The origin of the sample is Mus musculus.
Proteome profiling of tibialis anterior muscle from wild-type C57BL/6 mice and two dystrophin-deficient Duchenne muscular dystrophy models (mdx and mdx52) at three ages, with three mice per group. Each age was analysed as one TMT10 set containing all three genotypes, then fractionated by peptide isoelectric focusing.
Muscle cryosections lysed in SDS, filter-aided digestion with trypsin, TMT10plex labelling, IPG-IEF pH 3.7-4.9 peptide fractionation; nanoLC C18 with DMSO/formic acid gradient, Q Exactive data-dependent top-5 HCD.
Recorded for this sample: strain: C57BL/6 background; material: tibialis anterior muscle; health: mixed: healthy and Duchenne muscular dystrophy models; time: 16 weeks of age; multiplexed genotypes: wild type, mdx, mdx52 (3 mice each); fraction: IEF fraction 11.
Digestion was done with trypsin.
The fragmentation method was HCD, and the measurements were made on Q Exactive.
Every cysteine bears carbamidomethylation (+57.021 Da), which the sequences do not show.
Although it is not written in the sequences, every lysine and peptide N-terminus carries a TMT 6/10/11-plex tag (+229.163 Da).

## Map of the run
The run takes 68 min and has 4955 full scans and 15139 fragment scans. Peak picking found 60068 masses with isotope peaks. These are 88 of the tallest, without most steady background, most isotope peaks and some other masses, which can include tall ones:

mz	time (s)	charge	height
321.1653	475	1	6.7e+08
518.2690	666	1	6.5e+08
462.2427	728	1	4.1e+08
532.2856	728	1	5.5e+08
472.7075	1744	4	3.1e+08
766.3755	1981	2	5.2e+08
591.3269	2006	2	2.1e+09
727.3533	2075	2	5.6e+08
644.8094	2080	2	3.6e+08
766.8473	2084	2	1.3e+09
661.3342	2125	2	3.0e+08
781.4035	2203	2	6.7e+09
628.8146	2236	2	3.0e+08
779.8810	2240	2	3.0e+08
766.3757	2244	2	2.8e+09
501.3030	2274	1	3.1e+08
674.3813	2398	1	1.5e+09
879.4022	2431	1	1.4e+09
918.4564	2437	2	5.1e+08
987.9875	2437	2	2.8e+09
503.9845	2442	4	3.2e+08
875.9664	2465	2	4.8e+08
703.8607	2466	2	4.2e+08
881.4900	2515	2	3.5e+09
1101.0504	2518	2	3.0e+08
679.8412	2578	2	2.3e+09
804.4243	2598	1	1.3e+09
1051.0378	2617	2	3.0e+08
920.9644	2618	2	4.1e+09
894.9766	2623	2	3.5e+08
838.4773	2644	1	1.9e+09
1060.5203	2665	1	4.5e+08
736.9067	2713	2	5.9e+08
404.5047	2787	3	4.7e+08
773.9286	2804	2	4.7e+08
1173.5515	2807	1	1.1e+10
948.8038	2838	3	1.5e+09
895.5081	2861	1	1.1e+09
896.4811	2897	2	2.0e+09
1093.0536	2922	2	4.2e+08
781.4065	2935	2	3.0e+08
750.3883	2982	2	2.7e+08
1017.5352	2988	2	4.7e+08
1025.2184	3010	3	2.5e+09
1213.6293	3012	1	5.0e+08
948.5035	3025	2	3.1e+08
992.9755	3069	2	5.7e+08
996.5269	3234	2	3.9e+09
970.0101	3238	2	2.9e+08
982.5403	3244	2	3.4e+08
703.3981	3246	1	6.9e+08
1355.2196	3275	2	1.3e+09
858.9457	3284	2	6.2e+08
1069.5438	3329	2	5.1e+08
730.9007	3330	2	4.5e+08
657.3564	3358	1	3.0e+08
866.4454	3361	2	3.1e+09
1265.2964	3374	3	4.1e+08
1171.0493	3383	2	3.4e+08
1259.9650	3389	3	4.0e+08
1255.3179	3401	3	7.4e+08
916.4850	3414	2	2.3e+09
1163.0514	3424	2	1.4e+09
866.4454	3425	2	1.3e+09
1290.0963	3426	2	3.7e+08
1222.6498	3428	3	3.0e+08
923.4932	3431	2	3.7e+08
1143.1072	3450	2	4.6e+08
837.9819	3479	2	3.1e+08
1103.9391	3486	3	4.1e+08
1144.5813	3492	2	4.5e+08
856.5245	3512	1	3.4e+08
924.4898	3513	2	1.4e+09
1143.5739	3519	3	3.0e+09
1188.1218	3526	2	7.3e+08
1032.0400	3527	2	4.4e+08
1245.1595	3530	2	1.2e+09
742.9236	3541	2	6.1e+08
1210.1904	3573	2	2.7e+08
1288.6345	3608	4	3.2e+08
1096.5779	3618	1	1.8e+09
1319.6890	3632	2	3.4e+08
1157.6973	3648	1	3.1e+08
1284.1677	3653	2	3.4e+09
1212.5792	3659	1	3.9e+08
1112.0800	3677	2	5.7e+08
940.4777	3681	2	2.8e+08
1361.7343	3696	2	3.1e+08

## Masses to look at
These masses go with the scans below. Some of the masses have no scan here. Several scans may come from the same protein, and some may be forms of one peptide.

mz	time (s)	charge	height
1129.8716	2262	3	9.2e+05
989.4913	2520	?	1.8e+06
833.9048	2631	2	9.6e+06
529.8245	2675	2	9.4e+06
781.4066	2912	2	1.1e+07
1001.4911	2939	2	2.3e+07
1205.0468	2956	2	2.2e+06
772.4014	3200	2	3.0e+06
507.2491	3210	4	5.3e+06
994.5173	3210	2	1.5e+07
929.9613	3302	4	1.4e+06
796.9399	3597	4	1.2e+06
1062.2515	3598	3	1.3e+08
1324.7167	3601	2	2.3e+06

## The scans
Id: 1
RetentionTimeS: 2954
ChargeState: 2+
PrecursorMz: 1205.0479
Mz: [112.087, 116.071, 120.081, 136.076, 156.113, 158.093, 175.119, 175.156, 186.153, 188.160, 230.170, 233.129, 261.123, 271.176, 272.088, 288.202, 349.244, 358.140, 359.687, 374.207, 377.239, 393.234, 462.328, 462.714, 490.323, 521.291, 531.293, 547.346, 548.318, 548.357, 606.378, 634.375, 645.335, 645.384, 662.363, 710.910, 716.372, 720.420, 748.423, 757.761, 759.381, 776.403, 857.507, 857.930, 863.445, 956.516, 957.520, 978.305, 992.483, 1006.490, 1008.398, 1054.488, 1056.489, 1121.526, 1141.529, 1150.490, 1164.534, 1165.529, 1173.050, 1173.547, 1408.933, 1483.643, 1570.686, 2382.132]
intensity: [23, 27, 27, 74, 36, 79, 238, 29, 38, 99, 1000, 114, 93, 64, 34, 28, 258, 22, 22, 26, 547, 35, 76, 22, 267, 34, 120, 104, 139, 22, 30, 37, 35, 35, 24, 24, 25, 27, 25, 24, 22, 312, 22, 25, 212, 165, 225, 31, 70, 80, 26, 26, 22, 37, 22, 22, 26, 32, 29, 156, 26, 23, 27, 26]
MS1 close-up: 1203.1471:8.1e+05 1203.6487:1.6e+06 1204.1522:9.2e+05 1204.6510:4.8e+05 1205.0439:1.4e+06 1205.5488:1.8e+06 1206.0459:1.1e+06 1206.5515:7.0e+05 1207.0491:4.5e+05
Peptide: FLGSNDEEM[Oxidation]SYDNNPYIR (confidence 99%)
Peak identities: 175.12 [y1], 288.20 [y2], 548.32 [y4], 662.36 [y5], 776.40 [y6], 1054.49 [y8], 1141.53 [y9], 377.24 [b1], 490.32 [b2], 547.35 [b3], 634.38 [b4], 748.42 [b5], 863.45 [b6], 992.48 [b7], 1121.53 [b8], 158.09 [y1-NH3], 271.18 [y2-NH3], 531.29 [y4-NH3], 645.34 [y5-NH3], 759.38 [y6-NH3], 349.24 [a1], 462.33 [a2], 606.38 [a4], 720.42 [a5], 1173.05 [parent-CH4SO^2+], 233.13 [internal PY-CO], 261.12 [internal PY], 374.21 [internal PYI], 112.09 [imm(R-NH3)], 120.08 [imm(F)], 136.08 [imm(Y)], 230.17 [whole tag]

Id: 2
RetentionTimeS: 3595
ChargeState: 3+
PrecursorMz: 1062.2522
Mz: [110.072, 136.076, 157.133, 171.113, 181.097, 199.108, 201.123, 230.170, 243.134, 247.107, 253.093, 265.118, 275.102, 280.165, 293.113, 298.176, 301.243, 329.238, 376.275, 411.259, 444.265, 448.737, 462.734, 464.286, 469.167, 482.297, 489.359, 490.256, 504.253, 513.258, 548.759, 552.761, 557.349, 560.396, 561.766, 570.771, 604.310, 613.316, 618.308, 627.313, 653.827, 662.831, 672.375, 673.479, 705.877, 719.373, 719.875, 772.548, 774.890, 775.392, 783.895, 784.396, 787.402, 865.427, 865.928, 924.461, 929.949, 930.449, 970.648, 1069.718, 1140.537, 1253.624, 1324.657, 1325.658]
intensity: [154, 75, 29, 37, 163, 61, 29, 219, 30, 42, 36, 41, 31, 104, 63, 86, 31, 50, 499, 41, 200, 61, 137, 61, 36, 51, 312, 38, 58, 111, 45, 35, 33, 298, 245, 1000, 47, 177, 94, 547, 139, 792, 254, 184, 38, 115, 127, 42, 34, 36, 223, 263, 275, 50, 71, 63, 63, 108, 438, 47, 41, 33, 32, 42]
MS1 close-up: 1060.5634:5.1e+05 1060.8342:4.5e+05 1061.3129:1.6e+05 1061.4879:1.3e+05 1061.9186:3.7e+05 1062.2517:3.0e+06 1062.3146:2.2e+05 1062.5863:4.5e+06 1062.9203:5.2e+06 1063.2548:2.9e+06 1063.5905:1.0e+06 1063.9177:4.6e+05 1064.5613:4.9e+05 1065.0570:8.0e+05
Peptide: VDIDDHTDLAIEYEVSAVPTVLAIK (confidence 99%)
Peak identities: 376.28 [y1], 489.36 [y2], 560.40 [y3], 673.48 [y4], 772.55 [y5], 970.65 [y7], 1069.72 [y8], 329.24 [b1], 444.27 [b2], 557.35 [b3], 672.38 [b4], 787.40 [b5], 924.46 [b6], 462.73 [b6^2+], 513.26 [b7^2+], 1140.54 [b8], 570.77 [b8^2+], 1253.62 [b9], 627.31 [b9^2+], 1324.66 [b10], 662.83 [b10^2+], 719.37 [b11^2+], 783.90 [b12^2+], 865.43 [b13^2+], 929.95 [b14^2+], 504.25 [b7-H2O^2+], 561.77 [b8-H2O^2+], 618.31 [b9-H2O^2+], 653.83 [b10-H2O^2+], 774.89 [b12-H2O^2+], 301.24 [a1], 171.11 [internal AV], 181.10 [internal PT-H2O], 199.11 [internal PT], 201.12 [internal TV], 243.13 [internal IE], 253.09 [internal DH], 265.12 [internal EY-CO], 275.10 [internal EY-H2O], 280.17 [internal VPT-H2O], 293.11 [internal EY], 298.18 [internal VPT], 411.26 [internal PTVL], 469.17 [internal DDHT], 482.30 [internal PTVLA], 110.07 [imm(H)], 136.08 [imm(Y)], 230.17 [whole tag], 719.88 [b11^2+ iso1], 775.39 [b12-H2O^2+ iso1], 784.40 [b12^2+ iso1], 865.93 [b13^2+ iso1], 930.45 [b14^2+ iso1], 1325.66 [b10 iso1]

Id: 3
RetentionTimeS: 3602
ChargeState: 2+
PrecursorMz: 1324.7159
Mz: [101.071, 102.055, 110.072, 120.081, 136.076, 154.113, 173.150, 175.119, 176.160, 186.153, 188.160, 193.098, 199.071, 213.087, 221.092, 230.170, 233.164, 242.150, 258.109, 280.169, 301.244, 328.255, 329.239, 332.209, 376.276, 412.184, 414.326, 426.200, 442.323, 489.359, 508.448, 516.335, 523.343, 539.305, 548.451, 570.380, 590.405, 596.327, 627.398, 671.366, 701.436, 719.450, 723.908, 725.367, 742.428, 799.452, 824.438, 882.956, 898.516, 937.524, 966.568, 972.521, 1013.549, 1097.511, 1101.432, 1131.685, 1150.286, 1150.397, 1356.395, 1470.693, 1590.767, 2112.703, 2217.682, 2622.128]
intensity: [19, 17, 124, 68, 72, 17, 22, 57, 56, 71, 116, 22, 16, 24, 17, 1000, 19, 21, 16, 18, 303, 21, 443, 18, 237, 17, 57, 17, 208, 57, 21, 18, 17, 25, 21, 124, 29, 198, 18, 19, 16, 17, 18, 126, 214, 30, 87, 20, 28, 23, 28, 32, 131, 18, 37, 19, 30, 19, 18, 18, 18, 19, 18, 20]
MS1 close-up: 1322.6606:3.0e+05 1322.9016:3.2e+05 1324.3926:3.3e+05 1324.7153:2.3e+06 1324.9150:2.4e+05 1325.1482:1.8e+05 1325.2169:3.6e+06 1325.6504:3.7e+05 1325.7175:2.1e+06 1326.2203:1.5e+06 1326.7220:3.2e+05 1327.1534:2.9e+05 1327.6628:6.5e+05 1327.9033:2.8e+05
Peptide: VIQGDGVDINTLQEIVEGM[Dioxidation]K (confidence 90%)
Peak identities: 376.28 [y1], 539.31 [y2], 596.33 [y3], 725.37 [y4], 824.44 [y5], 937.52 [y6], 329.24 [b1], 442.32 [b2], 570.38 [b3], 627.40 [b4], 742.43 [b5], 799.45 [b6], 898.52 [b7], 1013.55 [b8], 301.24 [a1], 414.33 [a2], 242.15 [internal IQ], 258.11 [internal QE], 101.07 [imm(Q)], 102.06 [imm(E)], 230.17 [whole tag]

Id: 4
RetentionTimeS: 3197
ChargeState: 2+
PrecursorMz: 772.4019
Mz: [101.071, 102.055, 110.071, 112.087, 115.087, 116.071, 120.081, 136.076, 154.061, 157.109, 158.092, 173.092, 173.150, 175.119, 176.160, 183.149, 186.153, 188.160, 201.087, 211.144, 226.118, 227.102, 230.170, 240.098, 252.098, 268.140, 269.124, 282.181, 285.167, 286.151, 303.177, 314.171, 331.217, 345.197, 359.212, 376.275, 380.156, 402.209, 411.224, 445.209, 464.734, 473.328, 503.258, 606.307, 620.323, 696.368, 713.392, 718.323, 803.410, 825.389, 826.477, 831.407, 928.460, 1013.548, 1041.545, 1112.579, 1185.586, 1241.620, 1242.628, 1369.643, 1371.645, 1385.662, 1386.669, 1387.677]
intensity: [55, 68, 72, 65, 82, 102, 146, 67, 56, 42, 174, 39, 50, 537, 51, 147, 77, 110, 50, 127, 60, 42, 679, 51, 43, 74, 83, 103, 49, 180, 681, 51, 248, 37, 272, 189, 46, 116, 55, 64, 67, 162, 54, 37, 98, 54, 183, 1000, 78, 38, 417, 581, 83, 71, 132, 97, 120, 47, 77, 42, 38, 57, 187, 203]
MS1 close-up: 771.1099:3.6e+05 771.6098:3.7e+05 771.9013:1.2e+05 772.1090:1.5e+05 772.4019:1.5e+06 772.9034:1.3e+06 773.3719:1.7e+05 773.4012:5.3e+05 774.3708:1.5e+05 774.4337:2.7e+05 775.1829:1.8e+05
Peptide: EFD[Dehydrated]DLPLAEQR (confidence 45%); EFDD[Dehydrated]LPLAEQR (confidence 45%)
The fragments leave the site open.
Peak identities (top candidate): 175.12 [y1], 303.18 [y2], 503.26 [y4], 713.39 [y6], 826.48 [y7], 1185.59 [y10], 359.21 [b1], 718.32 [b4], 831.41 [b5], 928.46 [b6], 1041.55 [b7], 1112.58 [b8], 1241.62 [b9], 157.11 [y1-H2O], 158.09 [y1-NH3], 285.17 [y2-H2O], 286.15 [y2-NH3], 696.37 [y6-NH3], 331.22 [a1], 803.41 [a5], 1013.55 [a7], 173.09 [internal AE-CO], 183.15 [internal LP-CO], 201.09 [internal AE], 211.14 [internal LP], 282.18 [internal PLA], 314.17 [internal LAE], 411.22 [internal PLAE], 101.07 [imm(Q)], 102.06 [imm(E)], 112.09 [imm(R-NH3)], 120.08 [imm(F)], 230.17 [whole tag]

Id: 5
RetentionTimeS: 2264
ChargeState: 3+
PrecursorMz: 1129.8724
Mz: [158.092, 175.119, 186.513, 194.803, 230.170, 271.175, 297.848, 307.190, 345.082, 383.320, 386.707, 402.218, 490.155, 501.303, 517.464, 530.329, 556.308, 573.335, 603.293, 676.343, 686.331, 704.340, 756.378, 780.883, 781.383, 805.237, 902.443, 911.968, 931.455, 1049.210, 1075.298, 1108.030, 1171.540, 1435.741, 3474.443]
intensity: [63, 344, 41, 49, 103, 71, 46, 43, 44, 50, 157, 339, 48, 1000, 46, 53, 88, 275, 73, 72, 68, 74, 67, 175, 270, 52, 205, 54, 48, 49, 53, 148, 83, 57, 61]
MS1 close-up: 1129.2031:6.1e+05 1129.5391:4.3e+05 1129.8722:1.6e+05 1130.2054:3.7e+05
Peptide: GDGGSTPTPGDSLQNPDTASEALSEPESQRR via the M+2 peak (confidence 90%)
Peak identities: 175.12 [y1], 386.71 [y6^2+], 780.88 [y14^2+], 1108.03 [y20^2+], 402.22 [b2], 603.29 [b5], 704.34 [b6], 902.44 [b8], 1171.54 [b11], 158.09 [y1-NH3], 686.33 [b6-H2O], 676.34 [a6], 230.17 [whole tag], 781.38 [y14^2+ iso1]

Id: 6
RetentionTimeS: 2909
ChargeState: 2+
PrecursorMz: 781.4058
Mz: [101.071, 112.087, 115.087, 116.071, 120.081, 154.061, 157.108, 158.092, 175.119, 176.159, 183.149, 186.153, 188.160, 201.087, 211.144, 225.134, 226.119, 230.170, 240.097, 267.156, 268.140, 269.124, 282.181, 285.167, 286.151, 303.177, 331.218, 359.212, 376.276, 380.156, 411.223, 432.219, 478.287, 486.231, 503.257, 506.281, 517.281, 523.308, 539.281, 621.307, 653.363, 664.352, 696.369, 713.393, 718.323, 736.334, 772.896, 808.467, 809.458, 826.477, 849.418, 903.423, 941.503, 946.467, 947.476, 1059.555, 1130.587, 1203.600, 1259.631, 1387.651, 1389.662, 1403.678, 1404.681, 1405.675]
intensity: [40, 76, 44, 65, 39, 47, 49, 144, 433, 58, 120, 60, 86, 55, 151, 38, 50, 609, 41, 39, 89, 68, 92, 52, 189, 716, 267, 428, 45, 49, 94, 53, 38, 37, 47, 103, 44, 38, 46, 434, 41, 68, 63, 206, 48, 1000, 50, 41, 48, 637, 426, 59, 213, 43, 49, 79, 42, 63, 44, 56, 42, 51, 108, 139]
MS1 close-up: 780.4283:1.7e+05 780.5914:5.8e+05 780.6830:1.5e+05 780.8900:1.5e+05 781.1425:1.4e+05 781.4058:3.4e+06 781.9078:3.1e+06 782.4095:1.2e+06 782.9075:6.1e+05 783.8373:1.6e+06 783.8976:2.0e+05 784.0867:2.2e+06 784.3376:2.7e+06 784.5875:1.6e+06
Peptide: EFDDLPLAEQR (confidence 99%)
Peak identities: 175.12 [y1], 303.18 [y2], 432.22 [y3], 503.26 [y4], 713.39 [y6], 826.48 [y7], 941.50 [y8], 1203.60 [y10], 359.21 [b1], 506.28 [b2], 621.31 [b3], 736.33 [b4], 849.42 [b5], 946.47 [b6], 1059.56 [b7], 1130.59 [b8], 1259.63 [b9], 157.11 [y1-H2O], 158.09 [y1-NH3], 285.17 [y2-H2O], 286.15 [y2-NH3], 486.23 [y4-NH3], 696.37 [y6-NH3], 808.47 [y7-H2O], 809.46 [y7-NH3], 718.32 [b4-H2O], 331.22 [a1], 478.29 [a2], 772.90 [parent-NH3^2+], 183.15 [internal LP-CO], 201.09 [internal AE], 211.14 [internal LP], 282.18 [internal PLA], 411.22 [internal PLAE], 539.28 [internal PLAEQ], 101.07 [imm(Q)], 112.09 [imm(R-NH3)], 120.08 [imm(F)], 230.17 [whole tag], 947.48 [b6 iso1]

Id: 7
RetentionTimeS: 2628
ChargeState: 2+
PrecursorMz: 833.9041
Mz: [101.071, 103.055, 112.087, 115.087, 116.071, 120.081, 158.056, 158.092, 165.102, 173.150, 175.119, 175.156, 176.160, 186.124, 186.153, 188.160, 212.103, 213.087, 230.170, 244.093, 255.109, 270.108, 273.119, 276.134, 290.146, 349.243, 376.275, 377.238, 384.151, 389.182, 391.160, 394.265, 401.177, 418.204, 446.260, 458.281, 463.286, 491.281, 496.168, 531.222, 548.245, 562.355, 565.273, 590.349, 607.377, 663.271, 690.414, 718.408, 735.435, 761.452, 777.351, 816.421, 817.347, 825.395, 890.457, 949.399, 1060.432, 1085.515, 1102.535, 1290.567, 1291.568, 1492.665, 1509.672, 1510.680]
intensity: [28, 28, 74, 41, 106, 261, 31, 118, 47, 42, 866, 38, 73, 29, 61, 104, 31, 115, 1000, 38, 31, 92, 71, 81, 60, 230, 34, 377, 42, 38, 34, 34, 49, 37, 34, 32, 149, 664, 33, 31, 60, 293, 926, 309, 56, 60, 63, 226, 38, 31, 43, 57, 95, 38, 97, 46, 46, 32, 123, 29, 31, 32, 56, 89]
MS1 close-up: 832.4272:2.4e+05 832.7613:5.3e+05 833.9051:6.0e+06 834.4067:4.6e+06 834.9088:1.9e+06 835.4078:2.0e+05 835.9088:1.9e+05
Peptide: FNVQDGPDFQDR (confidence 99%)
Peak identities: 175.12 [y1], 290.15 [y2], 418.20 [y3], 565.27 [y4], 777.35 [y6], 389.18 [y6^2+], 949.40 [y8], 1290.57 [y11], 377.24 [b1], 491.28 [b2], 590.35 [b3], 718.41 [b4], 890.46 [b6], 1102.54 [b8], 158.09 [y1-NH3], 273.12 [y2-NH3], 401.18 [y3-NH3], 548.25 [y4-NH3], 663.27 [y5-NH3], 817.35 [y7-NH3], 1060.43 [y9-NH3], 1085.52 [b8-NH3], 349.24 [a1], 463.29 [a2], 562.36 [a3], 690.41 [a4], 825.40 [parent-NH3^2+], 213.09 [internal PD], 244.09 [internal QD], 270.11 [internal DGP], 276.13 [internal FQ], 391.16 [internal DFQ], 101.07 [imm(Q)], 112.09 [imm(R-NH3)], 120.08 [imm(F)], 230.17 [whole tag], 1291.57 [y11 iso1]

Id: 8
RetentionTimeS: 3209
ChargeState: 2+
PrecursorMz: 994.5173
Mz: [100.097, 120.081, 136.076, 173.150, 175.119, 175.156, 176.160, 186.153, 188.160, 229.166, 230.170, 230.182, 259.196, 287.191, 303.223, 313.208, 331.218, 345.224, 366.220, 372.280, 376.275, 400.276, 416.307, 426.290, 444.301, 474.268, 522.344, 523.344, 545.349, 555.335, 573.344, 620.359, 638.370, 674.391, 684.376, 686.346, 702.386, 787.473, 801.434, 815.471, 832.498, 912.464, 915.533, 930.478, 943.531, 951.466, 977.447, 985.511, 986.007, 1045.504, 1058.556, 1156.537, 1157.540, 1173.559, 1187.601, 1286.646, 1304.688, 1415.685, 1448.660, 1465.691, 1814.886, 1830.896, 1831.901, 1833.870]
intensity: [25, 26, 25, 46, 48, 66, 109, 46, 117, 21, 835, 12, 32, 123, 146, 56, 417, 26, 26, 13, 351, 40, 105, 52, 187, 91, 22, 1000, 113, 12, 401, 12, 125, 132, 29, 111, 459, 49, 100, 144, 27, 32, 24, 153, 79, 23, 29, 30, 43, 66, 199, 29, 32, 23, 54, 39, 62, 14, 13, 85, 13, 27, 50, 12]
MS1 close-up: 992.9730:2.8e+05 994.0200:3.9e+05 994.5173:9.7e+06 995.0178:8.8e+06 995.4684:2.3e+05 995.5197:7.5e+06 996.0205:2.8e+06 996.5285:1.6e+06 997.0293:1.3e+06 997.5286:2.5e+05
Peptide: TLEELQDEYDFK (confidence 99%)
Peak identities: 376.28 [y1], 523.34 [y2], 638.37 [y3], 801.43 [y4], 930.48 [y5], 1045.50 [y6], 1173.56 [y7], 1286.65 [y8], 1415.69 [y9], 331.22 [b1], 444.30 [b2], 573.34 [b3], 702.39 [b4], 815.47 [b5], 943.53 [b6], 1058.56 [b7], 1187.60 [b8], 1465.69 [b10], 620.36 [y3-H2O], 912.46 [y5-H2O], 1156.54 [y7-NH3], 426.29 [b2-H2O], 555.34 [b3-H2O], 684.38 [b4-H2O], 1448.66 [b10-NH3], 303.22 [a1], 416.31 [a2], 545.35 [a3], 674.39 [a4], 787.47 [a5], 915.53 [a6], 985.51 [parent-H2O^2+], 986.01 [parent-NH3^2+], 120.08 [imm(F)], 136.08 [imm(Y)], 230.17 [whole tag], 1157.54 [y7-NH3 iso1]

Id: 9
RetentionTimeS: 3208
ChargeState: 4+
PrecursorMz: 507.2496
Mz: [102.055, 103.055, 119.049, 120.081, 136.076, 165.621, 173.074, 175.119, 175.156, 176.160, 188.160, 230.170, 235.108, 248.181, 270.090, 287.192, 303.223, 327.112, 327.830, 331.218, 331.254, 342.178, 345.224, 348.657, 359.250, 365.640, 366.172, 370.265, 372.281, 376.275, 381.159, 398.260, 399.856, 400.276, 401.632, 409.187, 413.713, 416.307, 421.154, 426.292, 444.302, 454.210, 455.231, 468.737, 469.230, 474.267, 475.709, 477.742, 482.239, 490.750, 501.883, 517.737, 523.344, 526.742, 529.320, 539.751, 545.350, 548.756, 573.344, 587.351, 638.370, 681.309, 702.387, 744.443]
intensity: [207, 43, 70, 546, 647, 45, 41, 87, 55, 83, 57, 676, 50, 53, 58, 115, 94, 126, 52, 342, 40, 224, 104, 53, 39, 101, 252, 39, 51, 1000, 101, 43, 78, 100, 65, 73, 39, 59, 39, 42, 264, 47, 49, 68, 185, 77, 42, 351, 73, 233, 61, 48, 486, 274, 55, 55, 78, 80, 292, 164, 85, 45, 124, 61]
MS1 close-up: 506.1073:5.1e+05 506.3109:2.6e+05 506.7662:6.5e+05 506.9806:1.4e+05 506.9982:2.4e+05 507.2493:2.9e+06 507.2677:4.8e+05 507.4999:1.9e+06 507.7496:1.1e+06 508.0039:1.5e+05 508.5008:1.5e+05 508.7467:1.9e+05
Relative to scan 8, this peptide measures about 37.95 Da heavier. Shared peaks include scan 8's b1, b2, b3, b4, y1, y2 and y3.
Peptide: TLEELQDEYDFK with a calcium ion in place of two protons (+37.947 Da) (unlocalised) (confidence 90%)
Peak identities: 376.28 [y1], 523.34 [y2], 638.37 [y3], 331.22 [b1], 444.30 [b2], 573.34 [b3], 702.39 [b4], 359.25 [y1-NH3], 475.71 [y5-H2O^2+], 426.29 [b2-H2O], 303.22 [a1], 416.31 [a2], 545.35 [a3], 102.06 [imm(E)], 120.08 [imm(F)], 136.08 [imm(Y)], 230.17 [whole tag]

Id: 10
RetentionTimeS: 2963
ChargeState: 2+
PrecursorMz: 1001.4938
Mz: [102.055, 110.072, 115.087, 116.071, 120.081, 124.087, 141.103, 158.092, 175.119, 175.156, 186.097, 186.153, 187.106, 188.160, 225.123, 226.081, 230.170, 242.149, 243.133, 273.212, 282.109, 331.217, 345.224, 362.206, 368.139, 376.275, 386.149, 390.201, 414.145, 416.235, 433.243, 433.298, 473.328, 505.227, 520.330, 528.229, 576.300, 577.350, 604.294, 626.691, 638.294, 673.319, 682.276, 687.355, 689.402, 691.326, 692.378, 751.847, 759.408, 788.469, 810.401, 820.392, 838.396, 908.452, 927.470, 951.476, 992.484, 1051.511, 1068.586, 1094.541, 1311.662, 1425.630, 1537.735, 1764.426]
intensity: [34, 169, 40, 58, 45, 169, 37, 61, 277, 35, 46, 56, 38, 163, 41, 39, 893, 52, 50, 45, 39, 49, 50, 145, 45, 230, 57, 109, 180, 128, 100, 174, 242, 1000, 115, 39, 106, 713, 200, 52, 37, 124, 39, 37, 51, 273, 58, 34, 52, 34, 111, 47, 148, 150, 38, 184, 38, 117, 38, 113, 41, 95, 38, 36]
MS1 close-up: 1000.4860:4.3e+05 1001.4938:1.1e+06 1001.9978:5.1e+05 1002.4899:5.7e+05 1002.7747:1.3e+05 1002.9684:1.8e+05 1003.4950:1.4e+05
Peptide: CDVSFLE[Methyl]SEDGSGK (confidence 90%)
Peak identities: 376.28 [y1], 433.30 [y2], 520.33 [y3], 577.35 [y4], 692.38 [y5], 908.45 [y7], 1051.51 [y8], 1311.66 [y10], 390.20 [b1], 505.23 [b2], 604.29 [b3], 691.33 [b4], 838.40 [b5], 951.48 [b6], 1094.54 [b7], 1425.63 [b10], 673.32 [b4-H2O], 820.39 [b5-H2O], 362.21 [a1], 576.30 [a3], 810.40 [a5], 992.48 [parent-H2O^2+], 187.11 [internal VS], 102.06 [imm(E)], 120.08 [imm(F)], 230.17 [whole tag]

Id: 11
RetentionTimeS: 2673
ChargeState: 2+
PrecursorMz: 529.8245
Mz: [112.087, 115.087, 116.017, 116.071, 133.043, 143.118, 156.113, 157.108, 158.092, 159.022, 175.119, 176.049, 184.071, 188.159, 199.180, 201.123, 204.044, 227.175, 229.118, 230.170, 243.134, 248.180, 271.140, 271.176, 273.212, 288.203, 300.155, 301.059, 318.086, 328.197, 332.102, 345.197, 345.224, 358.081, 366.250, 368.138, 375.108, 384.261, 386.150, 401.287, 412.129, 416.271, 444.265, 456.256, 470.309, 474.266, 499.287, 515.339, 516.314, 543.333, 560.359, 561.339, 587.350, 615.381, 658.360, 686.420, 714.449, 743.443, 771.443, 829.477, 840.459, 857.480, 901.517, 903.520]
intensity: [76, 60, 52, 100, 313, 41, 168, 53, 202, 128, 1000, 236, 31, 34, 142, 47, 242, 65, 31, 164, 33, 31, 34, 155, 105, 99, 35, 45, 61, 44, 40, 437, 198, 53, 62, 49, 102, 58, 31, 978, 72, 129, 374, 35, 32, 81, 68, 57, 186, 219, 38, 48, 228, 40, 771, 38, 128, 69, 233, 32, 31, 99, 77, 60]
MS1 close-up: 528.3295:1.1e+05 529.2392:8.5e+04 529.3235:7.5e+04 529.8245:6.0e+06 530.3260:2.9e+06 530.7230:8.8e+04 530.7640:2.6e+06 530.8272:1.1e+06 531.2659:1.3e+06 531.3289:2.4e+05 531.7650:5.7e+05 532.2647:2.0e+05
Peptide: DVVDLIR (confidence 90%); DVVDLLR (confidence 5%)
Leucine and isoleucine cannot be told apart here.
Peak identities (top candidate): 175.12 [y1], 288.20 [y2], 401.29 [y3], 516.31 [y4], 615.38 [y5], 714.45 [y6], 345.20 [b1], 444.27 [b2], 543.33 [b3], 658.36 [b4], 771.44 [b5], 157.11 [y1-H2O], 158.09 [y1-NH3], 271.18 [y2-NH3], 384.26 [y3-NH3], 499.29 [y4-NH3], 416.27 [a2], 515.34 [a3], 199.18 [internal LI-CO], 201.12 [internal DL-CO], 227.18 [internal LI], 229.12 [internal DL], 112.09 [imm(R-NH3)], 230.17 [whole tag]

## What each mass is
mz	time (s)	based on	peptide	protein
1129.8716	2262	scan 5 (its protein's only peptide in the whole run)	GDGGSTPTPGDSLQNPDTASEALSEPESQRR via the M+2 peak	Miga2 (rests on one peptide)
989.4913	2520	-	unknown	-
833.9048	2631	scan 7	FNVQDGPDFQDR	Txn2
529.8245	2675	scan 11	DVVDLIR	Hk2 (or a close relative)
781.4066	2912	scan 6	EFDDLPLAEQR	Atp2a1
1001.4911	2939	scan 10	CDVSFLE[Methyl]SEDGSGK	Hk2
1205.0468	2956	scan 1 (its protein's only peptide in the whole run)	FLGSNDEEM[Oxidation]SYDNNPYIR	Col5a1 (rests on one peptide)
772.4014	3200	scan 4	EFD[Dehydrated]DLPLAEQR (site uncertain)	Atp2a1
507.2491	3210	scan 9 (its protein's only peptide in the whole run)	TLEELQDEYDFK + a calcium ion in place of two protons (+37.947 Da) (site open)	Stat1 (rests on one peptide)
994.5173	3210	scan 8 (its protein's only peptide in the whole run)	TLEELQDEYDFK	Stat1 (rests on one peptide)
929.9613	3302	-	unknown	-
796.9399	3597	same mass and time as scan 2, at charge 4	VDIDDHTDLAIEYEVSAVPTVLAIK	Txn2
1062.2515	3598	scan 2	VDIDDHTDLAIEYEVSAVPTVLAIK	Txn2
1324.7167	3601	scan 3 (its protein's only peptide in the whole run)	VIQGDGVDINTLQEIVEGM[Dioxidation]K	Nampt (rests on one peptide)

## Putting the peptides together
- Scans 2 and 7: 2 peptides of Thioredoxin, mitochondrial (Txn2, P97493). These scans cover residues 62-73 and 116-140 of its 166 residues.
- Scans 10 and 11: 2 peptides of Hexokinase-2 (Hk2, O08528). These scans cover residues 184-190 and 886-899 of its 917 residues. 1 of the peptides could also come from a close relative.